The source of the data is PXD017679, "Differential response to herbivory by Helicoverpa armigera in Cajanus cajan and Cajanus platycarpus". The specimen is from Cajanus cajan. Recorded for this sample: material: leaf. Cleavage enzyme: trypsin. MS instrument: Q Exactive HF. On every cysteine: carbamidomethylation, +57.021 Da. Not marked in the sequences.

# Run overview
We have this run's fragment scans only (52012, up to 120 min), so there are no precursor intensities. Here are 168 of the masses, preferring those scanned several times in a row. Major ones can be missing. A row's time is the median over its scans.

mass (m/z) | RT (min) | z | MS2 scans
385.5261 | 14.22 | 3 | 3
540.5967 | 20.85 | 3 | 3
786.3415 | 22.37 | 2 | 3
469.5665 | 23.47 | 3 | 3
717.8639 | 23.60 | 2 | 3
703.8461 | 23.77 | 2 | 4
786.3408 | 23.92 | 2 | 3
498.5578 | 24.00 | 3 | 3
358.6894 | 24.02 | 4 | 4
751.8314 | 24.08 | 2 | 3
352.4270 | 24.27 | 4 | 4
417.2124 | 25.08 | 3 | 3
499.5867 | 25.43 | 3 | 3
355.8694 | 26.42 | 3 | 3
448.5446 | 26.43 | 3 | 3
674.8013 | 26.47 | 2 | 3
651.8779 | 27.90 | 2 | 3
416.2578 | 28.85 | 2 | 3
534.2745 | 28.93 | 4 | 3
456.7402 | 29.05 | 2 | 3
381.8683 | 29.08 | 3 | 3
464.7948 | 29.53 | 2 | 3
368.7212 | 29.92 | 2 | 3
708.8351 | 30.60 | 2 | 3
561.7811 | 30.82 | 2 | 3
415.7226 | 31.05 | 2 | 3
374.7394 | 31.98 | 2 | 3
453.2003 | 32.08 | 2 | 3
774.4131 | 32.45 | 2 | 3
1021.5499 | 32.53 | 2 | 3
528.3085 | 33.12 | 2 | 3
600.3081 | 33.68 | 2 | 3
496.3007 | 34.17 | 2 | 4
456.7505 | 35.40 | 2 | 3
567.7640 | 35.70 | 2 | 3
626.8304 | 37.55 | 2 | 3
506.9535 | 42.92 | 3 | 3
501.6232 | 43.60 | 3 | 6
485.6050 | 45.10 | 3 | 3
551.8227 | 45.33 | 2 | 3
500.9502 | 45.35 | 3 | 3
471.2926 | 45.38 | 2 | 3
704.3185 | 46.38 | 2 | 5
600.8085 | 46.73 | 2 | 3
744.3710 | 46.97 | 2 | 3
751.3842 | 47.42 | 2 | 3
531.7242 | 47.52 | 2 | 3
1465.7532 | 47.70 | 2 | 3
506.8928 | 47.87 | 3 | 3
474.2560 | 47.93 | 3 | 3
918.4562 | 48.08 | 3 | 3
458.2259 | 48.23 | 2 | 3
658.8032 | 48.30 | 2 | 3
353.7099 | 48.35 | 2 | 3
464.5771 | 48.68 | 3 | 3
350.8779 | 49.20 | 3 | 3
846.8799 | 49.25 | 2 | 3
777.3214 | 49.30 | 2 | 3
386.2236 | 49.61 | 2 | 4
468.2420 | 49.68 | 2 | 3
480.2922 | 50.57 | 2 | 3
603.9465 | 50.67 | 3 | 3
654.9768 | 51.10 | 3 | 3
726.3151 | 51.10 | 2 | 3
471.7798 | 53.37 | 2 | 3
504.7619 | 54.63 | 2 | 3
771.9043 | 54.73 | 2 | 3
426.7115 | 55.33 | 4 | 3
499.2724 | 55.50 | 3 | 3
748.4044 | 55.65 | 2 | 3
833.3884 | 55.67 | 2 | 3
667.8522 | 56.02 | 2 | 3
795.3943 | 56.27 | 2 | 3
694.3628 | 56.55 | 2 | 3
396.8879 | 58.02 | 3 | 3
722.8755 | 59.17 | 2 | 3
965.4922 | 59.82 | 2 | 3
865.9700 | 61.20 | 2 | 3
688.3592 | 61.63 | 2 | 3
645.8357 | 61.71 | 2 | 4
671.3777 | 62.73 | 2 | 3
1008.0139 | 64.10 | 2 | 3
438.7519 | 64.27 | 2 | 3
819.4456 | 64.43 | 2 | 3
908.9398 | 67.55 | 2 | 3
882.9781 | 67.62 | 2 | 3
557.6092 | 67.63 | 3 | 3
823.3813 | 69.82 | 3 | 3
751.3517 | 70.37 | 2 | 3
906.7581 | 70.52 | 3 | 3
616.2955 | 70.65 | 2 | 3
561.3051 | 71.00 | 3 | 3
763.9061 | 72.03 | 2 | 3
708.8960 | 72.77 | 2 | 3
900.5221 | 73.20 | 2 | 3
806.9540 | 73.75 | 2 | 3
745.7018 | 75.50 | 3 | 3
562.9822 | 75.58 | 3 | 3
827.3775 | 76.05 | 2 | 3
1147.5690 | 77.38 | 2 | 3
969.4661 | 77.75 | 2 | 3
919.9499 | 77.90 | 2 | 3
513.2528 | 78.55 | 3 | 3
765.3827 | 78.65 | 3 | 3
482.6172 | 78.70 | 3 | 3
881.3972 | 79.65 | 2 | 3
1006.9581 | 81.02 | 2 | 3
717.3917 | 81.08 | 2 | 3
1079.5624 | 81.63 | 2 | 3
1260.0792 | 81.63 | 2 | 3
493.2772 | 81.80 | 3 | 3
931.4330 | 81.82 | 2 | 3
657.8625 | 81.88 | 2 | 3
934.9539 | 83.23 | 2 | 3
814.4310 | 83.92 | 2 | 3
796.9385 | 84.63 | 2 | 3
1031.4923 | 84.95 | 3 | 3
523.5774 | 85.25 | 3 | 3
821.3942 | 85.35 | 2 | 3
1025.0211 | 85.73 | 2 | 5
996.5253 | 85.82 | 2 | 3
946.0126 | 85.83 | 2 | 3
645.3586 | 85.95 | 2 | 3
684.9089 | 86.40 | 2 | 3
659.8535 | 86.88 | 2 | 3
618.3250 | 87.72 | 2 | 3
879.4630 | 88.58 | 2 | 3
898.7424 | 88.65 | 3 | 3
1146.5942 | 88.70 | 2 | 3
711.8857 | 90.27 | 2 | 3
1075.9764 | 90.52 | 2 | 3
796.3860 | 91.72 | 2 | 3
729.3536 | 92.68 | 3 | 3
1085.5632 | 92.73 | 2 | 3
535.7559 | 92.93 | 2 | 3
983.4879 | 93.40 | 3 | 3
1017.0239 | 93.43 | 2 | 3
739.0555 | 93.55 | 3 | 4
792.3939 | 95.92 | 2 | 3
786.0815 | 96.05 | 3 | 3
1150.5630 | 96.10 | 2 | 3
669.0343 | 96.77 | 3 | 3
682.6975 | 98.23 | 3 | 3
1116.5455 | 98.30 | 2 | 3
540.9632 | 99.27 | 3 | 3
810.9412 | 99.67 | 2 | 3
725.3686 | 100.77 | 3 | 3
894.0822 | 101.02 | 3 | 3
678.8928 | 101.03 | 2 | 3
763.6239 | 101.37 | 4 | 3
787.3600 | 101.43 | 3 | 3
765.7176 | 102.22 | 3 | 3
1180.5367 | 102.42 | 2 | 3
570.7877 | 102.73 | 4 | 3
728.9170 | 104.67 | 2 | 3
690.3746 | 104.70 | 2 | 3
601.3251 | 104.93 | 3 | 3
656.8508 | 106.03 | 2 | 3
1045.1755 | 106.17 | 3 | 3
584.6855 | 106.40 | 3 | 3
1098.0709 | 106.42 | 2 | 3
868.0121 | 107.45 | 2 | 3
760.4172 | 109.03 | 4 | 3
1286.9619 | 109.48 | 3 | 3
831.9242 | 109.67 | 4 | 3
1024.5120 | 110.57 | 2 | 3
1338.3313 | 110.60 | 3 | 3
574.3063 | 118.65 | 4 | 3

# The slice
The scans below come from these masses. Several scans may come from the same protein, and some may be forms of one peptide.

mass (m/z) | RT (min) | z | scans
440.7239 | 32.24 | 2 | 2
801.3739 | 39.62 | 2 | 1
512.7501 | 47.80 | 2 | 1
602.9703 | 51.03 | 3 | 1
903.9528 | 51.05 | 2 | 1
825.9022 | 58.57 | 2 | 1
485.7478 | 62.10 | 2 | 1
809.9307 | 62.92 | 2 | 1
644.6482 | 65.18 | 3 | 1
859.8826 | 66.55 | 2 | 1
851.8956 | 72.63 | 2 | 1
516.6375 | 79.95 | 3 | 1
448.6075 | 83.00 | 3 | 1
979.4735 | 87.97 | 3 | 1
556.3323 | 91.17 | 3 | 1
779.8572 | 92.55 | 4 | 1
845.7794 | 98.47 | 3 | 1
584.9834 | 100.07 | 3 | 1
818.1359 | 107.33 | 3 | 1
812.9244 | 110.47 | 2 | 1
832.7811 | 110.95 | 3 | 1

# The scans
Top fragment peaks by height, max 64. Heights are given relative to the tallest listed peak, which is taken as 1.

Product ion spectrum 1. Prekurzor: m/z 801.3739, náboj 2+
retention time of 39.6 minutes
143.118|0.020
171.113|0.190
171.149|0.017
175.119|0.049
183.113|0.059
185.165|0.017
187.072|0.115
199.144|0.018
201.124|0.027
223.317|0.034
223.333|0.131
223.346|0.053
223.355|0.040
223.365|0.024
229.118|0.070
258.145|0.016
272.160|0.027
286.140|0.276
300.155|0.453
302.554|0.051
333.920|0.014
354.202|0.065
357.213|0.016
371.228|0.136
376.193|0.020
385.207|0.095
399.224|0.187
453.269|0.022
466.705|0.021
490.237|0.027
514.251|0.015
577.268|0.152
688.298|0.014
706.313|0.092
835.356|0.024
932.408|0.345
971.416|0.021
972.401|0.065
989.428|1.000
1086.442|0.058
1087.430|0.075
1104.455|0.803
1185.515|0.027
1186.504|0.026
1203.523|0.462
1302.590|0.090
Ranked matches: {"IGEVVDGPEESNSNR": "99%"}
Source protein: Phospholipase A-2-activating protein (KK1_012329, A0A151TG88)
Ion assignments: 175.12: y1, 376.19: y3, 490.24: y4, 577.27: y5, 706.31: y6, 835.36: y7, 932.41: y8, 466.71: y8++, 989.43: y9, 1104.46: y10, 1203.52: y11, 1302.59: y12, 171.11: b2, 300.16: b3, 399.22: b4, 688.30: y6-H2O, 971.42: y9-H2O, 972.40: y9-NH3, 1086.44: y10-H2O, 1087.43: y10-NH3, 1185.52: y11-H2O, 1186.50: y11-NH3, 143.12: a2, 272.16: a3, 371.23: a4, 171.15: int. VV-CO, 187.07: int. GE, 199.14: int. VV, 201.12: int. EV-CO, 229.12: int. EV, 286.14: int. GEV, 385.21: int. GEVV

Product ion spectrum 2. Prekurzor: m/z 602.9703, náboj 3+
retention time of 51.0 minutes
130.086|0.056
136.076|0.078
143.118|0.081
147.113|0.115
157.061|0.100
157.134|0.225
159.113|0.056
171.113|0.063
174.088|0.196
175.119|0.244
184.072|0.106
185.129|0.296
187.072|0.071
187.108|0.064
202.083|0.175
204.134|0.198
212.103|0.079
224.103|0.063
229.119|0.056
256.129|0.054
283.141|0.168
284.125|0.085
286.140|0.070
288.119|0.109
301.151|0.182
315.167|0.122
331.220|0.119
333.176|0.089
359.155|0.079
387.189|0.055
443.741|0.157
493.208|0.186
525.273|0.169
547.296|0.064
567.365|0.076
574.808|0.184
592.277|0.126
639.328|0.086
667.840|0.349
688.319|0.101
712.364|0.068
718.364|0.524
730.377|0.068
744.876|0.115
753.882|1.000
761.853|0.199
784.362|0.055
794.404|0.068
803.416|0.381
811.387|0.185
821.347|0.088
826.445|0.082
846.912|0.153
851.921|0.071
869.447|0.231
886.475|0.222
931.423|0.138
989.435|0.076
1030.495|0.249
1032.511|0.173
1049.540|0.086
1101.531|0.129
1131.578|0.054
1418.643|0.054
Ranked matches: {"NSVATGEVYPLESERR": "99%"}
Source protein: 3-isopropylmalate dehydratase (KK1_000188, A0A151SGS1)
Ion assignments: 175.12: y1, 331.22: y2, 547.30: y4, 886.48: y7, 443.74: y7++, 1049.54: y8, 525.27: y8++, 574.81: y9++, 639.33: y10++, 667.84: y11++, 718.36: y12++, 753.88: y13++, 803.42: y14++, 202.08: b2, 301.15: b3, 1131.58: b11, 869.45: y7-NH3, 1032.51: y8-NH3, 744.88: y13-H2O++, 794.40: y14-H2O++, 184.07: b2-H2O, 283.14: b3-H2O, 284.13: b3-NH3, 174.09: a2, 143.12: int. VA-CO, 159.11: int. SV-CO, 171.11: int. VA, 187.07: int. GE, 187.11: int. SV, 229.12: int. EV, 286.14: int. GEV, 288.12: int. TGE, 359.16: int. ATGE, 387.19: int. TGEV, 712.36: int. PLESER, 136.08: imm Y

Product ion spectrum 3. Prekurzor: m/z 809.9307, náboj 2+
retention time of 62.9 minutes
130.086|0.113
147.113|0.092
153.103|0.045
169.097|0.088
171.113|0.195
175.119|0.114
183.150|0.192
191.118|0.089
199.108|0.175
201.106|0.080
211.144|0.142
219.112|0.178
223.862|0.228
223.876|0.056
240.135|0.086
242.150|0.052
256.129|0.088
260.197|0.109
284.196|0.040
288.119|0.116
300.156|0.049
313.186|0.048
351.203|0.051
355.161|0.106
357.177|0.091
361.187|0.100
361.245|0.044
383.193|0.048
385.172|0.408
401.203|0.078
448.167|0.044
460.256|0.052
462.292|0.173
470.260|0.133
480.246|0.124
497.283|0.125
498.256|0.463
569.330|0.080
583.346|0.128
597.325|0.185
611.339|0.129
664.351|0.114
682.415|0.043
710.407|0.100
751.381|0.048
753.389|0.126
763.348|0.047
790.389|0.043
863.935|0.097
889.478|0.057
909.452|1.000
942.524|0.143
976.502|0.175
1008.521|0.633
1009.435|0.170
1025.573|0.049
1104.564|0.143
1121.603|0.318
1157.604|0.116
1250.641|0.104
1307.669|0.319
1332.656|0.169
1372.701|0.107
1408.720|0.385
Ranked matches: {"LPTGELVTGSSDTTLK": "99%"}
Source protein: Phospholipase A-2-activating protein (KK1_012329, A0A151TG88)
Ion assignments: 147.11: y1, 260.20: y2, 361.25: y3, 462.29: y4, 664.35: y6, 751.38: y7, 909.45: y9, 1008.52: y10, 1121.60: y11, 1250.64: y12, 1307.67: y13, 1408.72: y14, 753.39: y15++, 211.14: b2, 498.26: b5, 611.34: b6, 710.41: b7, 130.09: y1-NH3, 790.39: y8-H2O, 351.20: b4-H2O, 480.25: b5-H2O, 183.15: a2, 284.20: a3, 470.26: a5, 583.35: a6, 682.42: a7, 171.11: int. PT-CO, 199.11: int. PT, 256.13: int. PTG, 288.12: int. TGE, 300.16: int. GEL, 385.17: int. PTGE, 401.20: int. TGEL, 597.33: int. PTGELV
Likely also present: ATIPMQSSENALTVR (2+, m/z 809.42): 175.12: y1, 889.48: y8, 976.50: y9, 1104.56: y10, 1332.66: y12

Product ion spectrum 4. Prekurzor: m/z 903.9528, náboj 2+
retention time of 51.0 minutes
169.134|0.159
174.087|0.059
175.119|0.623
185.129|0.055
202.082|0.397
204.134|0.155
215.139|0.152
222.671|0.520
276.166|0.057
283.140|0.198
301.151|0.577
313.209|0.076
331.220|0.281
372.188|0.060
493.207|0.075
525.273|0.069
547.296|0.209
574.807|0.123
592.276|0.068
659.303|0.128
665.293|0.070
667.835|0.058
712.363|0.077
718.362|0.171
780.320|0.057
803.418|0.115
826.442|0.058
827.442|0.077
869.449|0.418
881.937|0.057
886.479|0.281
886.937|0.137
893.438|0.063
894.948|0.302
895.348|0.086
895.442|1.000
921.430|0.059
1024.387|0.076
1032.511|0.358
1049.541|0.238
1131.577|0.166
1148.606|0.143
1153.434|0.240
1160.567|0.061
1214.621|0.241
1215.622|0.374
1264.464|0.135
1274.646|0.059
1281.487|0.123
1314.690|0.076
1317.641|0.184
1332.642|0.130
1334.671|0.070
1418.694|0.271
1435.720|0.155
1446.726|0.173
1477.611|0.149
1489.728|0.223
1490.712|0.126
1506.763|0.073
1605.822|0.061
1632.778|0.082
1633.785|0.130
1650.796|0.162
The same neutral mass as scan 2, at another charge and at about the same time. Recurring here: that scan's y4, y7, y8, y8++, y9++, y11++, y12++ and y14++.
Ranked matches: {"NSVATGEVYPLESERR": "99%"}
Source protein: 3-isopropylmalate dehydratase (KK1_000188, A0A151SGS1)
Ion assignments: 175.12: y1, 331.22: y2, 547.30: y4, 886.48: y7, 1049.54: y8, 525.27: y8++, 1148.61: y9, 574.81: y9++, 1334.67: y11, 667.84: y11++, 1435.72: y12, 718.36: y12++, 1506.76: y13, 1605.82: y14, 803.42: y14++, 202.08: b2, 301.15: b3, 372.19: b4, 659.30: b7, 921.43: b9, 1131.58: b11, 1632.78: b15, 313.21: y2-H2O, 869.45: y7-NH3, 1032.51: y8-NH3, 1317.64: y11-NH3, 1418.69: y12-NH3, 1489.73: y13-NH3, 283.14: b3-H2O, 174.09: a2, 893.44: a9, 894.95: parent-H2O++, 895.44: parent-NH3++, 712.36: int. PLESER, 1633.79: b15 iso1

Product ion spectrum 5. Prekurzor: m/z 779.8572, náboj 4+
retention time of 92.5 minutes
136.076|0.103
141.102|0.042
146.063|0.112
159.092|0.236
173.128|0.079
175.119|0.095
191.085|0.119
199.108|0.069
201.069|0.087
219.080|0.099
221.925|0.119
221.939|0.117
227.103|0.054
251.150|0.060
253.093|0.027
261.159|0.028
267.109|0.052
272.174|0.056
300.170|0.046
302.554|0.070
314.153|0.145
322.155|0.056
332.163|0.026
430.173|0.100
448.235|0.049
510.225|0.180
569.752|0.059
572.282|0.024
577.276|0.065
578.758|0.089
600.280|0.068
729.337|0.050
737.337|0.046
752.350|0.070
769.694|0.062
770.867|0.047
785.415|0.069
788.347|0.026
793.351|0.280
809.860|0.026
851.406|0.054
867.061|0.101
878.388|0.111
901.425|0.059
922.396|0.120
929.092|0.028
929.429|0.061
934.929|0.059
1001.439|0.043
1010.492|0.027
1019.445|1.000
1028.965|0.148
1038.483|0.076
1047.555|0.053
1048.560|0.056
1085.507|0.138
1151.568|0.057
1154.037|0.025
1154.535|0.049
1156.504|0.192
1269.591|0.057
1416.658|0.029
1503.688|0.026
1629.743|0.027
Ranked matches: unknown

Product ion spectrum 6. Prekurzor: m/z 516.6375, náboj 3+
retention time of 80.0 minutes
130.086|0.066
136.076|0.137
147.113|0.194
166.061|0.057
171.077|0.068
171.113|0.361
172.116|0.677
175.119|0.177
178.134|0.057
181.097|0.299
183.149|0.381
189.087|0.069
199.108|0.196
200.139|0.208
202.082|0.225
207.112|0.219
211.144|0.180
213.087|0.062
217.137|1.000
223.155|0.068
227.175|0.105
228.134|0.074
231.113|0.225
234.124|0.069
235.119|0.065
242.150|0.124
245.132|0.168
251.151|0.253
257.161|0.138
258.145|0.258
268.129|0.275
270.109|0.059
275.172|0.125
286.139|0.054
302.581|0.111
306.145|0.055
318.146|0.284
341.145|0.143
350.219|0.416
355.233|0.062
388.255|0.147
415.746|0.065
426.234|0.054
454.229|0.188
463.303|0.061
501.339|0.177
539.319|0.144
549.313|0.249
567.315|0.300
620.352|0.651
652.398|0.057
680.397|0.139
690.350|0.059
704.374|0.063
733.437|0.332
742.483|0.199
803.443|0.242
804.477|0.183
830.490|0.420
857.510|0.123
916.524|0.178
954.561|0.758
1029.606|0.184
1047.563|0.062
Ranked matches: {"MLVLHPDGAILLQK": "99%"}
Source protein: Phospholipase A-2-activating protein (KK1_012329, A0A151TG88)
Ion assignments: 147.11: y1, 275.17: y2, 388.26: y3, 501.34: y4, 742.48: y7, 857.51: y8, 954.56: y9, 245.13: b2, 1047.56: b10, 130.09: y1-NH3, 257.16: y2-H2O, 258.15: y2-NH3, 217.14: a2, 242.15: int. GAI, 270.11: int. PDG, 341.15: int. PDGA, 350.22: int. VLH, 355.23: int. LLQ, 454.23: int. PDGAI, 463.30: int. LVLH, 567.32: int. PDGAIL

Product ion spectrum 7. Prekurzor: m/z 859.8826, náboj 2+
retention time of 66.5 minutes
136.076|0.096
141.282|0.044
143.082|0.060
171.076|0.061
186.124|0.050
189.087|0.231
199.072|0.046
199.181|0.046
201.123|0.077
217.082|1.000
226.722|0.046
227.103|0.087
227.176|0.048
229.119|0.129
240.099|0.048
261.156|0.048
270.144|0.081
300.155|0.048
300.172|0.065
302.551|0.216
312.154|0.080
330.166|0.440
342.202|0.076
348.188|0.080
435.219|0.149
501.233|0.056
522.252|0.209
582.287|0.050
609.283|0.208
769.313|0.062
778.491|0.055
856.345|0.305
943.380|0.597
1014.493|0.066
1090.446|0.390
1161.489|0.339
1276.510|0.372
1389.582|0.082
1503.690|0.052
Ranked matches: {"SEILDAFSSCSSSSNK": "99%"}
Source protein: Phospholipase A-2-activating protein (KK1_012329, A0A151TG88)
Ion assignments: 261.16: y2, 348.19: y3, 435.22: y4, 522.25: y5, 609.28: y6, 769.31: y7, 856.35: y8, 943.38: y9, 1090.45: y10, 1161.49: y11, 1276.51: y12, 1389.58: y13, 217.08: b2, 330.17: b3, 199.07: b2-H2O, 312.15: b3-H2O, 189.09: a2, 199.18: int. IL-CO, 201.12: int. LD-CO, 227.18: int. IL, 229.12: int. LD, 300.16: int. LDA, 342.20: int. ILD

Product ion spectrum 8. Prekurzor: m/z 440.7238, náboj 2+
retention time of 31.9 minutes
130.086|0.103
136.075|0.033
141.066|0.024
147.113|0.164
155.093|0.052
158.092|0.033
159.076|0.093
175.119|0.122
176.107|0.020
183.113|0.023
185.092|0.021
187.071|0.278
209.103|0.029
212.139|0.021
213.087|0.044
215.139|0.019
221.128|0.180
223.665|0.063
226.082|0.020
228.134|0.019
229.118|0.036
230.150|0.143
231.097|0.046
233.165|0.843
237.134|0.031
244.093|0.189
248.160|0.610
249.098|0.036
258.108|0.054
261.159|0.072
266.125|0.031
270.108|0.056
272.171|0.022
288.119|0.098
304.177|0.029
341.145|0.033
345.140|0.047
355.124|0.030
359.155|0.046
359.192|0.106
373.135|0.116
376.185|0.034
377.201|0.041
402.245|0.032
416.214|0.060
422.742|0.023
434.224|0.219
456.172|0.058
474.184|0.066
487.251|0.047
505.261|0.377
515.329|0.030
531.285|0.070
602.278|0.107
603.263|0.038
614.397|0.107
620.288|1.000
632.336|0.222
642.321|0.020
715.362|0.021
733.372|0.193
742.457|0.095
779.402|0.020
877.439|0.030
Ranked matches: {"FIDAGETK": "99%"}
Source protein: 3-isopropylmalate dehydratase (KK1_000188, A0A151SGS1)
Ion assignments: 147.11: y1, 248.16: y2, 377.20: y3, 434.22: y4, 505.26: y5, 620.29: y6, 733.37: y7, 261.16: b2, 376.19: b3, 130.09: y1-NH3, 230.15: y2-H2O, 359.19: y3-H2O, 416.21: y4-H2O, 209.10: y4-NH3++, 487.25: y5-H2O, 602.28: y6-H2O, 603.26: y6-NH3, 715.36: y7-H2O, 233.17: a2, 159.08: int. DA-CO, 187.07: int. DA, 213.09: int. ET-H2O, 229.12: int. ID, 231.10: int. ET, 244.09: int. DAG, 258.11: int. AGE, 270.11: int. GET-H2O, 288.12: int. GET, 359.16: int. AGET, 373.14: int. DAGE

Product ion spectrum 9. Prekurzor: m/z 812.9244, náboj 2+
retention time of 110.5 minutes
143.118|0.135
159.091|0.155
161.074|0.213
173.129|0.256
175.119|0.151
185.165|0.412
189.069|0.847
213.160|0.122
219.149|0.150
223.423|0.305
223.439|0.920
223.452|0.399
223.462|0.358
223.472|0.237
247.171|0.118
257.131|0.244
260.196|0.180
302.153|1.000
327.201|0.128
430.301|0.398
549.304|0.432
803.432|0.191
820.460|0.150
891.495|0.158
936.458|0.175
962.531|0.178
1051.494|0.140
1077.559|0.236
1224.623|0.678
Ranked matches: {"GMLVFDAAQFDGILK": "99%"}
Source protein: Phospholipase A-2-activating protein (KK1_012329, A0A151TG88)
Ion assignments: 260.20: y2, 430.30: y4, 820.46: y7, 891.50: y8, 962.53: y9, 1077.56: y10, 1224.62: y11, 189.07: b2, 302.15: b3, 803.43: y7-NH3, 161.07: a2, 185.17: int. LV-CO, 213.16: int. LV

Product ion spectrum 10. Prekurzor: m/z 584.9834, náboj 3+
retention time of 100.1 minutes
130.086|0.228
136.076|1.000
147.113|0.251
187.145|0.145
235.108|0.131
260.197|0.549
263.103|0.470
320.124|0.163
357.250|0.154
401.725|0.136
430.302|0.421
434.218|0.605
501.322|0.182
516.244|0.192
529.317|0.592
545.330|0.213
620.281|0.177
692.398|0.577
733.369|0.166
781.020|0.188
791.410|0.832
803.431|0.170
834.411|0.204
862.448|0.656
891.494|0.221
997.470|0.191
Against scan 9, the neutral mass is about 128.09 Da heavier. The peaks in common include scan 9's y2, y4 and y8.
Ranked matches: {"KGMLVFDAAQFDGILK": "99%"}
Source protein: Phospholipase A-2-activating protein (KK1_012329, A0A151TG88)
Ion assignments: 147.11: y1, 260.20: y2, 187.15: y3++, 430.30: y4, 545.33: y5, 692.40: y6, 891.49: y8, 529.32: b5, 791.41: b7, 862.45: b8, 130.09: y1-NH3, 803.43: y7-NH3, 401.73: y7-H2O++, 501.32: a5, 235.11: int. FD-CO, 263.10: int. FD, 320.12: int. FDG

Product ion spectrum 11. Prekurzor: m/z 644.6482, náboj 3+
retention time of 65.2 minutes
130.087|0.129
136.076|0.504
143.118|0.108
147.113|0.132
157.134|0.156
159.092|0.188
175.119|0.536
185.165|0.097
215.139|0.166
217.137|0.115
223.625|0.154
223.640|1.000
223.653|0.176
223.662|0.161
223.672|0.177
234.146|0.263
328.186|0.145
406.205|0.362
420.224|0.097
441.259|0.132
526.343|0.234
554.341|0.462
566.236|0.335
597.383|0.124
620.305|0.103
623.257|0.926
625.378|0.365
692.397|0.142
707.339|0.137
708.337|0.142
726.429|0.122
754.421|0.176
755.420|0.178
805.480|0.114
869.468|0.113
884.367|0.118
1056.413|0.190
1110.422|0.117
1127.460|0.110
Ranked matches: {"TKYSIVIAGDNFGCGSSR": "90%"}
Source protein: 3-isopropylmalate dehydratase (KK1_000188, A0A151SGS1)
Ion assignments: 175.12: y1, 406.21: y4, 566.24: y5, 623.26: y6, 884.37: y8, 1056.41: y10, 1127.46: y11, 692.40: b6, 805.48: b7, 1110.42: y11-NH3, 136.08: imm Y

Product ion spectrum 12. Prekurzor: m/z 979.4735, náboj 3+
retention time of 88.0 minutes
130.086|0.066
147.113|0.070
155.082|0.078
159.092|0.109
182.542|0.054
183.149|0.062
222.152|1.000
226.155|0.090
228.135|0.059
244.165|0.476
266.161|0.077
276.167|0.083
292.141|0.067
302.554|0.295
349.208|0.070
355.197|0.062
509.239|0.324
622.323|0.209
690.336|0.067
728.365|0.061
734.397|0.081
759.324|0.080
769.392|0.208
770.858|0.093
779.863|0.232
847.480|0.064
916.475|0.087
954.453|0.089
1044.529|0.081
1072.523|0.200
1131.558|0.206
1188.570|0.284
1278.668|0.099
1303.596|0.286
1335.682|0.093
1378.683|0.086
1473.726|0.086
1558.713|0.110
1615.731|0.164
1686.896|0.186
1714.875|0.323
Ranked matches: not identified

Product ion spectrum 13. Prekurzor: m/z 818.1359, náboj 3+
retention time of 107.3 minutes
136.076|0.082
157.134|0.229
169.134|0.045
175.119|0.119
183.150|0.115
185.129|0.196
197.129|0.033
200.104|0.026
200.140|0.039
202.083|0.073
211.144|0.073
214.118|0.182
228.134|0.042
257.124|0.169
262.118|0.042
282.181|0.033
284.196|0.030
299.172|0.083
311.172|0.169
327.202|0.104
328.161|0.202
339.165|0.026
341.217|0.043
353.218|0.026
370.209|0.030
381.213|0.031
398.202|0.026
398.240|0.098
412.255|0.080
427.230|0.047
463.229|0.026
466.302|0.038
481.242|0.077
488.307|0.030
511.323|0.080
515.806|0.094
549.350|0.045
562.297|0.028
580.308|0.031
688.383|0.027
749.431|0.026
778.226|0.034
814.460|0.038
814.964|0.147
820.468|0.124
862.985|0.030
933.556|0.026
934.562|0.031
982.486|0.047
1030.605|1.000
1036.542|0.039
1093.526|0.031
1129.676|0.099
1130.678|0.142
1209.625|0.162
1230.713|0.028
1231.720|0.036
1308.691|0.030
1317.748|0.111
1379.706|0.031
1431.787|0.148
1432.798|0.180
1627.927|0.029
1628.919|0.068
Ranked matches: {"AIVNLISNPVNSTVPIAAEVFKR": "99%"}
Source protein: Malate dehydrogenase (KK1_013396, A0A151TJA9)
Ion assignments: 175.12: y1, 549.35: y4, 749.43: y6, 820.47: y7, 933.56: y8, 1030.61: y9, 515.81: y9++, 1129.68: y10, 1230.71: y11, 1317.75: y12, 1431.79: y13, 1627.93: y15, 814.46: y15++, 185.13: b2, 284.20: b3, 398.24: b4, 511.32: b5, 381.21: b4-NH3, 157.13: a2, 169.13: int. PV-CO, 183.15: int. PI-CO, 197.13: int. PV, 200.14: int. NL-CO, 202.08: int. SN, 211.14: int. PI, 214.12: int. VN, 228.13: int. NL, 282.18: int. PIA, 311.17: int. NPV, 327.20: int. IVN, 341.22: int. NLI, 353.22: int. PIAA, 398.20: int. SNPV, 1231.72: y11 iso1, 1432.80: y13 iso1

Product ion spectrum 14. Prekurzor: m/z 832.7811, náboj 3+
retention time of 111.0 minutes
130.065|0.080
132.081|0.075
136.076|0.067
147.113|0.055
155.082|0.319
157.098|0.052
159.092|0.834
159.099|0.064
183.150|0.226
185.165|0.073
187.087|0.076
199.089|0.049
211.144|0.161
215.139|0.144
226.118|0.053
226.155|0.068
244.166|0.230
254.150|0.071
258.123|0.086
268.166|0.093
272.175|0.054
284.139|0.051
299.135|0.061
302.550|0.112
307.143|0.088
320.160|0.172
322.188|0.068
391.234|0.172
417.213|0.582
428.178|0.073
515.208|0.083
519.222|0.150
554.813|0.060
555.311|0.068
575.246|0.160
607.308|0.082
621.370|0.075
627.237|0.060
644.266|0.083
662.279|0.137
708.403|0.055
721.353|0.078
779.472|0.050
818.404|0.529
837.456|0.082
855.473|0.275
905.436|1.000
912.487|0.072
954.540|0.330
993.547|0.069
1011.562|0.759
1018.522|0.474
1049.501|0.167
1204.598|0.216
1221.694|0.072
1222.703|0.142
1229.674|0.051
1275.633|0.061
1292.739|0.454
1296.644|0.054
Ranked matches: {"VLLGHTSFVGPLAWISPNSEFPK": "99%"}
Source protein: Phospholipase A-2-activating protein (KK1_012329, A0A151TG88)
Ion assignments: 147.11: y1, 244.17: y2, 391.23: y3, 607.31: y5, 721.35: y6, 818.40: y7, 905.44: y8, 1018.52: y9, 1204.60: y10, 1275.63: y11, 621.37: b6, 708.40: b7, 855.47: b8, 954.54: b9, 1011.56: b10, 554.81: b11++, 1221.69: b12, 1292.74: b13, 226.16: y2-H2O, 837.46: b8-H2O, 993.55: b10-H2O, 185.17: a2, 155.08: int. GP, 157.10: int. VG, 183.15: int. PL-CO, 211.14: int. PL, 254.15: int. VGP, 258.12: int. AW, 268.17: int. GPL, 299.14: int. SPN, 428.18: int. PNSE, 575.25: int. PNSEF, 159.09: imm W, 555.31: b11++ iso1

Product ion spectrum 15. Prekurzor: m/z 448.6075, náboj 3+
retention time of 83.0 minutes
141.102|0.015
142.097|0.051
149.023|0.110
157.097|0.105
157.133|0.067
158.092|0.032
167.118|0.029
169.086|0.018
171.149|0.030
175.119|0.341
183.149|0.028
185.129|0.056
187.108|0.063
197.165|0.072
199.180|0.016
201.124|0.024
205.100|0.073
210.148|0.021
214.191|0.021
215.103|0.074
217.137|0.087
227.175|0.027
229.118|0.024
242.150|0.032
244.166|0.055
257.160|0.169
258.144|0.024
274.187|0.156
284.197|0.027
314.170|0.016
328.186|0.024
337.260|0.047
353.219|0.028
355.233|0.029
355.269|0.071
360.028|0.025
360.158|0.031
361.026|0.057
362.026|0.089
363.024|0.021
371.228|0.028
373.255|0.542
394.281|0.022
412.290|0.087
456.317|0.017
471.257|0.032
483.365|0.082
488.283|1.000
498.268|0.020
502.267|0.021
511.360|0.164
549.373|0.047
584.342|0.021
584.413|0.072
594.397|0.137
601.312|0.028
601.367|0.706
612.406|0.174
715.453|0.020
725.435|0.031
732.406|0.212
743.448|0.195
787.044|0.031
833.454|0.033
Ranked matches: {"KLLGVTMLDVVR": "99%"}
Source protein: Malate dehydrogenase (KK1_013396, A0A151TJA9)
Ion assignments: 175.12: y1, 274.19: y2, 373.26: y3, 488.28: y4, 601.37: y5, 732.41: y6, 833.45: y7, 355.27: b3, 412.29: b4, 511.36: b5, 612.41: b6, 743.45: b7, 158.09: y1-NH3, 257.16: y2-NH3, 471.26: y4-NH3, 584.34: y5-NH3, 337.26: b3-H2O, 394.28: b4-H2O, 594.40: b6-H2O, 725.44: b7-H2O, 214.19: a2, 483.37: a5, 584.41: a6, 715.45: a7, 157.10: int. GV, 187.11: int. DV-CO, 199.18: int. LL-CO, 201.12: int. VT, 215.10: int. DV, 227.18: int. LL, 229.12: int. LD, 258.14: int. GVT, 284.20: int. LLG, 314.17: int. DVV, 328.19: int. LDV, 360.16: int. MLD, 371.23: int. LGVT

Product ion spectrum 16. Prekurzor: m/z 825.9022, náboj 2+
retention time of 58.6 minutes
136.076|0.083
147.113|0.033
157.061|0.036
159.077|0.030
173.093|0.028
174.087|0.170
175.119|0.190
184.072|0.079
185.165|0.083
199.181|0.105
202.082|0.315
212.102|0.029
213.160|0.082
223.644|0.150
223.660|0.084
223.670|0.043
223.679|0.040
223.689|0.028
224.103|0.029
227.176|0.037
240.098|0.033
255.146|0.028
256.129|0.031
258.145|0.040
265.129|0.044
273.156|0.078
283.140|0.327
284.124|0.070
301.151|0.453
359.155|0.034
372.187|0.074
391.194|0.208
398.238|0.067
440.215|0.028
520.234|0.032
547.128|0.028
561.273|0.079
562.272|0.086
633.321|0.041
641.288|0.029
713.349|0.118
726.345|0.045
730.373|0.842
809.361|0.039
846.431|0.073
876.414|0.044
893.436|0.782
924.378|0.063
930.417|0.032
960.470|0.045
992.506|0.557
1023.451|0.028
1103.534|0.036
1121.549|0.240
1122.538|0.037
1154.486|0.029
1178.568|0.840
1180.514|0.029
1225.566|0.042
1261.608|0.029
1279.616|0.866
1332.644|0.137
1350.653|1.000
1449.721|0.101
Relative to scan 2, the neutral mass is about 156.10 Da lighter. Recurring here: scan 2's b2, b3 and y1. Moved by the same mass, divided by the ion's charge: that scan's y4 to 391.19 (y3 here), y7 to 730.37 (y6 here), y8 to 893.44 (y7 here), y10++ to 561.27 (y9++ here).
Ranked matches: {"NSVATGEVYPLESER": "99%"}
Source protein: 3-isopropylmalate dehydratase (KK1_000188, A0A151SGS1)
Ion assignments: 175.12: y1, 391.19: y3, 520.23: y4, 633.32: y5, 730.37: y6, 893.44: y7, 992.51: y8, 1121.55: y9, 561.27: y9++, 1178.57: y10, 1279.62: y11, 1350.65: y12, 1449.72: y13, 202.08: b2, 301.15: b3, 372.19: b4, 713.35: y6-NH3, 876.41: y7-NH3, 1103.53: y9-H2O, 1261.61: y11-H2O, 1332.64: y12-H2O, 184.07: b2-H2O, 283.14: b3-H2O, 284.12: b3-NH3, 641.29: b7-H2O, 174.09: a2, 273.16: a3, 159.08: int. TG, 173.09: int. AT, 258.15: int. SVA, 359.16: int. ATGE, 136.08: imm Y

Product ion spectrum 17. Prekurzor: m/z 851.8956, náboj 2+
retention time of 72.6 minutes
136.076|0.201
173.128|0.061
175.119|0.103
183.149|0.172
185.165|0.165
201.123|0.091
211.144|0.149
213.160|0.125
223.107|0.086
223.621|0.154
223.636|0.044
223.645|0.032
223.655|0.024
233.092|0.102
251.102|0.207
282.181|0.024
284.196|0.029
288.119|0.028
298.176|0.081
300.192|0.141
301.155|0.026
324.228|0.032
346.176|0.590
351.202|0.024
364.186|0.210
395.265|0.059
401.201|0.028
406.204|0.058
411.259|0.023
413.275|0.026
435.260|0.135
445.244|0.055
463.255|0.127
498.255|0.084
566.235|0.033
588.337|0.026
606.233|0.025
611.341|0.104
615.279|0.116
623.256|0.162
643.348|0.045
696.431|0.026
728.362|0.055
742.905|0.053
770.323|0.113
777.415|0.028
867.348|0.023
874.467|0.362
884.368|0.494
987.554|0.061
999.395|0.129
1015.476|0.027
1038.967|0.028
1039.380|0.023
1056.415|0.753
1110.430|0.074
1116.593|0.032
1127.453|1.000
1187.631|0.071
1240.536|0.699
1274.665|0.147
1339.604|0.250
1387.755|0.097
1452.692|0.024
Compared with scan 11, the neutral mass is about 229.15 Da lighter. Recurring here: scan 11's y1, y4, y5, y6, y8, y10 and y11. Shifted by that mass: scan 11's b6 to 463.26 (b4 here).
Ranked matches: {"YSIVIAGDNFGCGSSR": "99%"}
Source protein: 3-isopropylmalate dehydratase (KK1_000188, A0A151SGS1)
Ion assignments: 175.12: y1, 406.20: y4, 566.24: y5, 623.26: y6, 770.32: y7, 884.37: y8, 999.40: y9, 1056.42: y10, 1127.45: y11, 1240.54: y12, 1339.60: y13, 1452.69: y14, 251.10: b2, 364.19: b3, 463.26: b4, 606.23: y6-NH3, 867.35: y8-NH3, 1039.38: y10-NH3, 1110.43: y11-NH3, 233.09: b2-H2O, 346.18: b3-H2O, 445.24: b4-H2O, 223.11: a2, 435.26: a4, 173.13: int. SI-CO, 185.17: int. IV-CO, 201.12: int. SI, 213.16: int. IV, 282.18: int. SIV-H2O, 284.20: int. VIA, 300.19: int. SIV, 413.28: int. SIVI, 136.08: imm Y

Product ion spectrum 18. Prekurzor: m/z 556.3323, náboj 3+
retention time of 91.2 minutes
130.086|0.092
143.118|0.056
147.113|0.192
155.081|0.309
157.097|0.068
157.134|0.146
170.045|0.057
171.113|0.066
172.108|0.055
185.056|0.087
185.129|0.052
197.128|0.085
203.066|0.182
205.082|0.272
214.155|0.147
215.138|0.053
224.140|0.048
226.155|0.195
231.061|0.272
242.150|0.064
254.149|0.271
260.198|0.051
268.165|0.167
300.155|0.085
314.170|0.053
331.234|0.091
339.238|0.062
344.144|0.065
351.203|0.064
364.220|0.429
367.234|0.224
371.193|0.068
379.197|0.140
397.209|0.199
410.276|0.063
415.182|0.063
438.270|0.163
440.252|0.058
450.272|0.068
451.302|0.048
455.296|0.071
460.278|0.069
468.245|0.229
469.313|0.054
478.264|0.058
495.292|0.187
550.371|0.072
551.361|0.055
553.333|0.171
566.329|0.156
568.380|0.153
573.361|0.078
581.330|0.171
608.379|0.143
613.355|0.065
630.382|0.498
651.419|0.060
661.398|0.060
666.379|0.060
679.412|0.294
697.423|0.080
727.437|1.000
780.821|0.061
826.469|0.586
Ranked matches: {"VGGLKLEELPGLEALK isolated at M+1": "99%"}
Source protein: Phospholipase A-2-activating protein (KK1_012329, A0A151TG88)
Ion assignments: 147.11: y1, 260.20: y2, 331.23: y3, 460.28: y4, 573.36: y5, 630.38: y6, 727.44: y7, 364.22: y7++, 157.10: b2, 455.30: b5, 568.38: b6, 697.42: b7, 826.47: b8, 130.09: y1-NH3, 613.36: y6-NH3, 661.40: y12-H2O++, 438.27: b5-NH3, 550.37: b6-H2O, 551.36: b6-NH3, 679.41: b7-H2O, 143.12: int. GL-CO, 155.08: int. PG, 157.13: int. AL-CO, 171.11: int. GL, 185.13: int. AL, 268.17: int. LPG, 300.16: int. GLE, 314.17: int. LEA, 371.19: int. GLEA, 397.21: int. ELPG, 468.25: int. PGLEA, 581.33: int. PGLEAL

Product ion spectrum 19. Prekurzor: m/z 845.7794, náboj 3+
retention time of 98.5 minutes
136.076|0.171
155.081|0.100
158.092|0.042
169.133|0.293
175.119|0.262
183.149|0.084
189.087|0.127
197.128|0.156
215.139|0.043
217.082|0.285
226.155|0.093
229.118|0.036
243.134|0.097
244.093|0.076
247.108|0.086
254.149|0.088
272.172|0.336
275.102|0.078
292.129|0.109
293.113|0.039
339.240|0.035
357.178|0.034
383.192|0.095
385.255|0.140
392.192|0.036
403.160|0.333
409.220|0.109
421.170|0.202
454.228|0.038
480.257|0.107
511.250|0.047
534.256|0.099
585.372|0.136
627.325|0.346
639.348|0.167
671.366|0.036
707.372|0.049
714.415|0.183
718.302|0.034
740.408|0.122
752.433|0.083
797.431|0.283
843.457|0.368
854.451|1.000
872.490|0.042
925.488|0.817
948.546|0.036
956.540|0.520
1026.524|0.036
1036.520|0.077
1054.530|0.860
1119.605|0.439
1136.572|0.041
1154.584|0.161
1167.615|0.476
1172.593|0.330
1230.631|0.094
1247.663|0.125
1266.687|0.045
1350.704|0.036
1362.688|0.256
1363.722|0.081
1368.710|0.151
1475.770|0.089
Ranked matches: {"EYQLKPIGDAGPVIEAGGIFAYAR": "99%"}
Source protein: 3-isopropylmalate dehydratase (KK1_000188, A0A151SGS1)
Ion assignments: 175.12: y1, 409.22: y3, 480.26: y4, 627.33: y5, 740.41: y6, 797.43: y7, 854.45: y8, 925.49: y9, 1054.53: y10, 1167.62: y11, 1266.69: y12, 293.11: b2, 421.17: b3, 534.26: b4, 872.49: b7, 1172.59: b11, 1368.71: b13, 158.09: y1-NH3, 392.19: y3-NH3, 1036.52: y10-H2O, 275.10: b2-H2O, 403.16: b3-H2O, 1026.52: b9-H2O, 1154.58: b11-H2O, 1350.70: b13-H2O, 155.08: int. GP, 169.13: int. PV-CO, 197.13: int. PV, 215.14: int. IE-CO, 226.16: int. KP, 243.13: int. IE, 244.09: int. GDA, 254.15: int. GPV, 292.13: int. YQ, 339.24: int. LKP, 357.18: int. IGDA, 383.19: int. PIGD, 454.23: int. PIGDA, 511.25: int. PIGDAG, 136.08: imm Y

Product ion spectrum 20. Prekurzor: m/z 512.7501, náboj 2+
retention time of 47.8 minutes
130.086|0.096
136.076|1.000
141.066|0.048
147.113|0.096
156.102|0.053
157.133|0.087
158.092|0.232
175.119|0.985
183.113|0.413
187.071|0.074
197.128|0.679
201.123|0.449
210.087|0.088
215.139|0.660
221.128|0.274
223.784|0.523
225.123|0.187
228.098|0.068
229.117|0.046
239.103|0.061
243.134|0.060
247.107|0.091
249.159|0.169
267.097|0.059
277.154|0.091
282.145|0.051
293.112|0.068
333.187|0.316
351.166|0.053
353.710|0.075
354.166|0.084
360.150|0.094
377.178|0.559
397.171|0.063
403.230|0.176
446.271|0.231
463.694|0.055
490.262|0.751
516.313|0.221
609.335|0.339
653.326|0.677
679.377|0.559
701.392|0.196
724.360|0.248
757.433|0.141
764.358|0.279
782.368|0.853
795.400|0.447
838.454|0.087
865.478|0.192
Ranked matches: {"EIEYLSDR": "95%"}
Source protein: Malate dehydrogenase (KK1_013396, A0A151TJA9)
Ion assignments: 175.12: y1, 377.18: y3, 490.26: y4, 653.33: y5, 782.37: y6, 243.13: b2, 158.09: y1-NH3, 360.15: y3-NH3, 764.36: y6-H2O, 225.12: b2-H2O, 354.17: b3-H2O, 215.14: a2, 183.11: int. LS-H2O, 201.12: int. LS, 249.16: int. YL-CO, 277.15: int. YL, 293.11: int. EY, 136.08: imm Y

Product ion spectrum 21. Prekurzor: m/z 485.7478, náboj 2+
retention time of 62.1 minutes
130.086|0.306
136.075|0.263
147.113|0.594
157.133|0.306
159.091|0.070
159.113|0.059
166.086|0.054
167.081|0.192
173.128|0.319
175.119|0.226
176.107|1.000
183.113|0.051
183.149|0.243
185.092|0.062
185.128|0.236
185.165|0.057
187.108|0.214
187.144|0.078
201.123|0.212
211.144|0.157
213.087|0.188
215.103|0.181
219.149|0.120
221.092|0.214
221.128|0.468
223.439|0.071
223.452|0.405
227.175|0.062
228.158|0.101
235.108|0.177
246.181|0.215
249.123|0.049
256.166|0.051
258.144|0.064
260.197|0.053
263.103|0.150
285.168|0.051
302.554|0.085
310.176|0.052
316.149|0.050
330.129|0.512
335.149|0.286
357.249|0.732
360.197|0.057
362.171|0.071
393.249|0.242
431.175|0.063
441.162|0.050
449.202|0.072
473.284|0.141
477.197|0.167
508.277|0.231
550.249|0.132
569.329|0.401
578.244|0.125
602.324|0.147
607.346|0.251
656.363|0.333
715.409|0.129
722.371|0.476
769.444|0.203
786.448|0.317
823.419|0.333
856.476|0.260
Ranked matches: {"DFVTDVFK": "45%", "none of these": "55%"}
Source protein: Pentatricopeptide repeat-containing protein At1g10270 family (KK1_017801, A0A151T8A3), if the peptide is right
Ion assignments: 147.11: y1, 393.25: y3, 508.28: y4, 263.10: b2, 362.17: b3, 578.24: b5, 130.09: y1-NH3, 235.11: a2, 550.25: a5

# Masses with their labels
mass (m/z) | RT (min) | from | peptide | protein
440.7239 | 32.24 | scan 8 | FIDAGETK | 3-isopropylmalate dehydratase (A0A151SGS1)
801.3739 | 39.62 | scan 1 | IGEVVDGPEESNSNR | Phospholipase A-2-activating protein (A0A151TG88)
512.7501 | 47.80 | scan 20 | EIEYLSDR | Malate dehydrogenase (A0A151TJA9)
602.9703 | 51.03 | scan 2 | NSVATGEVYPLESERR | 3-isopropylmalate dehydratase (A0A151SGS1)
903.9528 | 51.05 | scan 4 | NSVATGEVYPLESERR | 3-isopropylmalate dehydratase (A0A151SGS1)
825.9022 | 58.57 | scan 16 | NSVATGEVYPLESER | 3-isopropylmalate dehydratase (A0A151SGS1)
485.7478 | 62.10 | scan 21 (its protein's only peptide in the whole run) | DFVTDVFK (only a guess) | Pentatricopeptide repeat-containing protein At1g10270 family (A0A151T8A3), if the peptide is right (rests on one peptide)
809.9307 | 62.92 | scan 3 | LPTGELVTGSSDTTLK | Phospholipase A-2-activating protein (A0A151TG88)
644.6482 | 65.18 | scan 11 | TKYSIVIAGDNFGCGSSR | 3-isopropylmalate dehydratase (A0A151SGS1)
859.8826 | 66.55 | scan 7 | SEILDAFSSCSSSSNK | Phospholipase A-2-activating protein (A0A151TG88)
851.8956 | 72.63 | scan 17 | YSIVIAGDNFGCGSSR | 3-isopropylmalate dehydratase (A0A151SGS1)
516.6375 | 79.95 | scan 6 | MLVLHPDGAILLQK | Phospholipase A-2-activating protein (A0A151TG88)
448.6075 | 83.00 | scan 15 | KLLGVTMLDVVR | Malate dehydrogenase (A0A151TJA9)
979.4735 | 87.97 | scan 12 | not assigned | -
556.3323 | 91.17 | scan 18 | VGGLKLEELPGLEALK isolated at M+1 | Phospholipase A-2-activating protein (A0A151TG88)
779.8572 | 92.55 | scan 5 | not assigned | -
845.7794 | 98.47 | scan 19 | EYQLKPIGDAGPVIEAGGIFAYAR | 3-isopropylmalate dehydratase (A0A151SGS1)
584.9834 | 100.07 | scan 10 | KGMLVFDAAQFDGILK | Phospholipase A-2-activating protein (A0A151TG88)
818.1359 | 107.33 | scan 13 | AIVNLISNPVNSTVPIAAEVFKR | Malate dehydrogenase (A0A151TJA9)
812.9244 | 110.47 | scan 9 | GMLVFDAAQFDGILK | Phospholipase A-2-activating protein (A0A151TG88)
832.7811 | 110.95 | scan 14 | VLLGHTSFVGPLAWISPNSEFPK | Phospholipase A-2-activating protein (A0A151TG88)

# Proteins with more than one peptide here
- Scans 1, 3, 6, 7, 9, 10, 14 and 18: 8 peptides of Phospholipase A-2-activating protein (KK1_012329, A0A151TG88). These scans cover residues 56-78, 155-170, 319-334, 367-381, 487-502, 577-590 and 641-656 of its 757 residues.
- Scans 2, 4, 8, 11, 16, 17 and 19: 6 peptides of 3-isopropylmalate dehydratase (KK1_000188, A0A151SGS1). These scans cover residues 115-140, 167-182 and 210-233 of its 241 residues.
- Scans 13, 15 and 20: 3 peptides of Malate dehydrogenase (KK1_013396, A0A151TJA9). These scans cover residues 152-174, 182-193 and 239-246 of its 353 residues.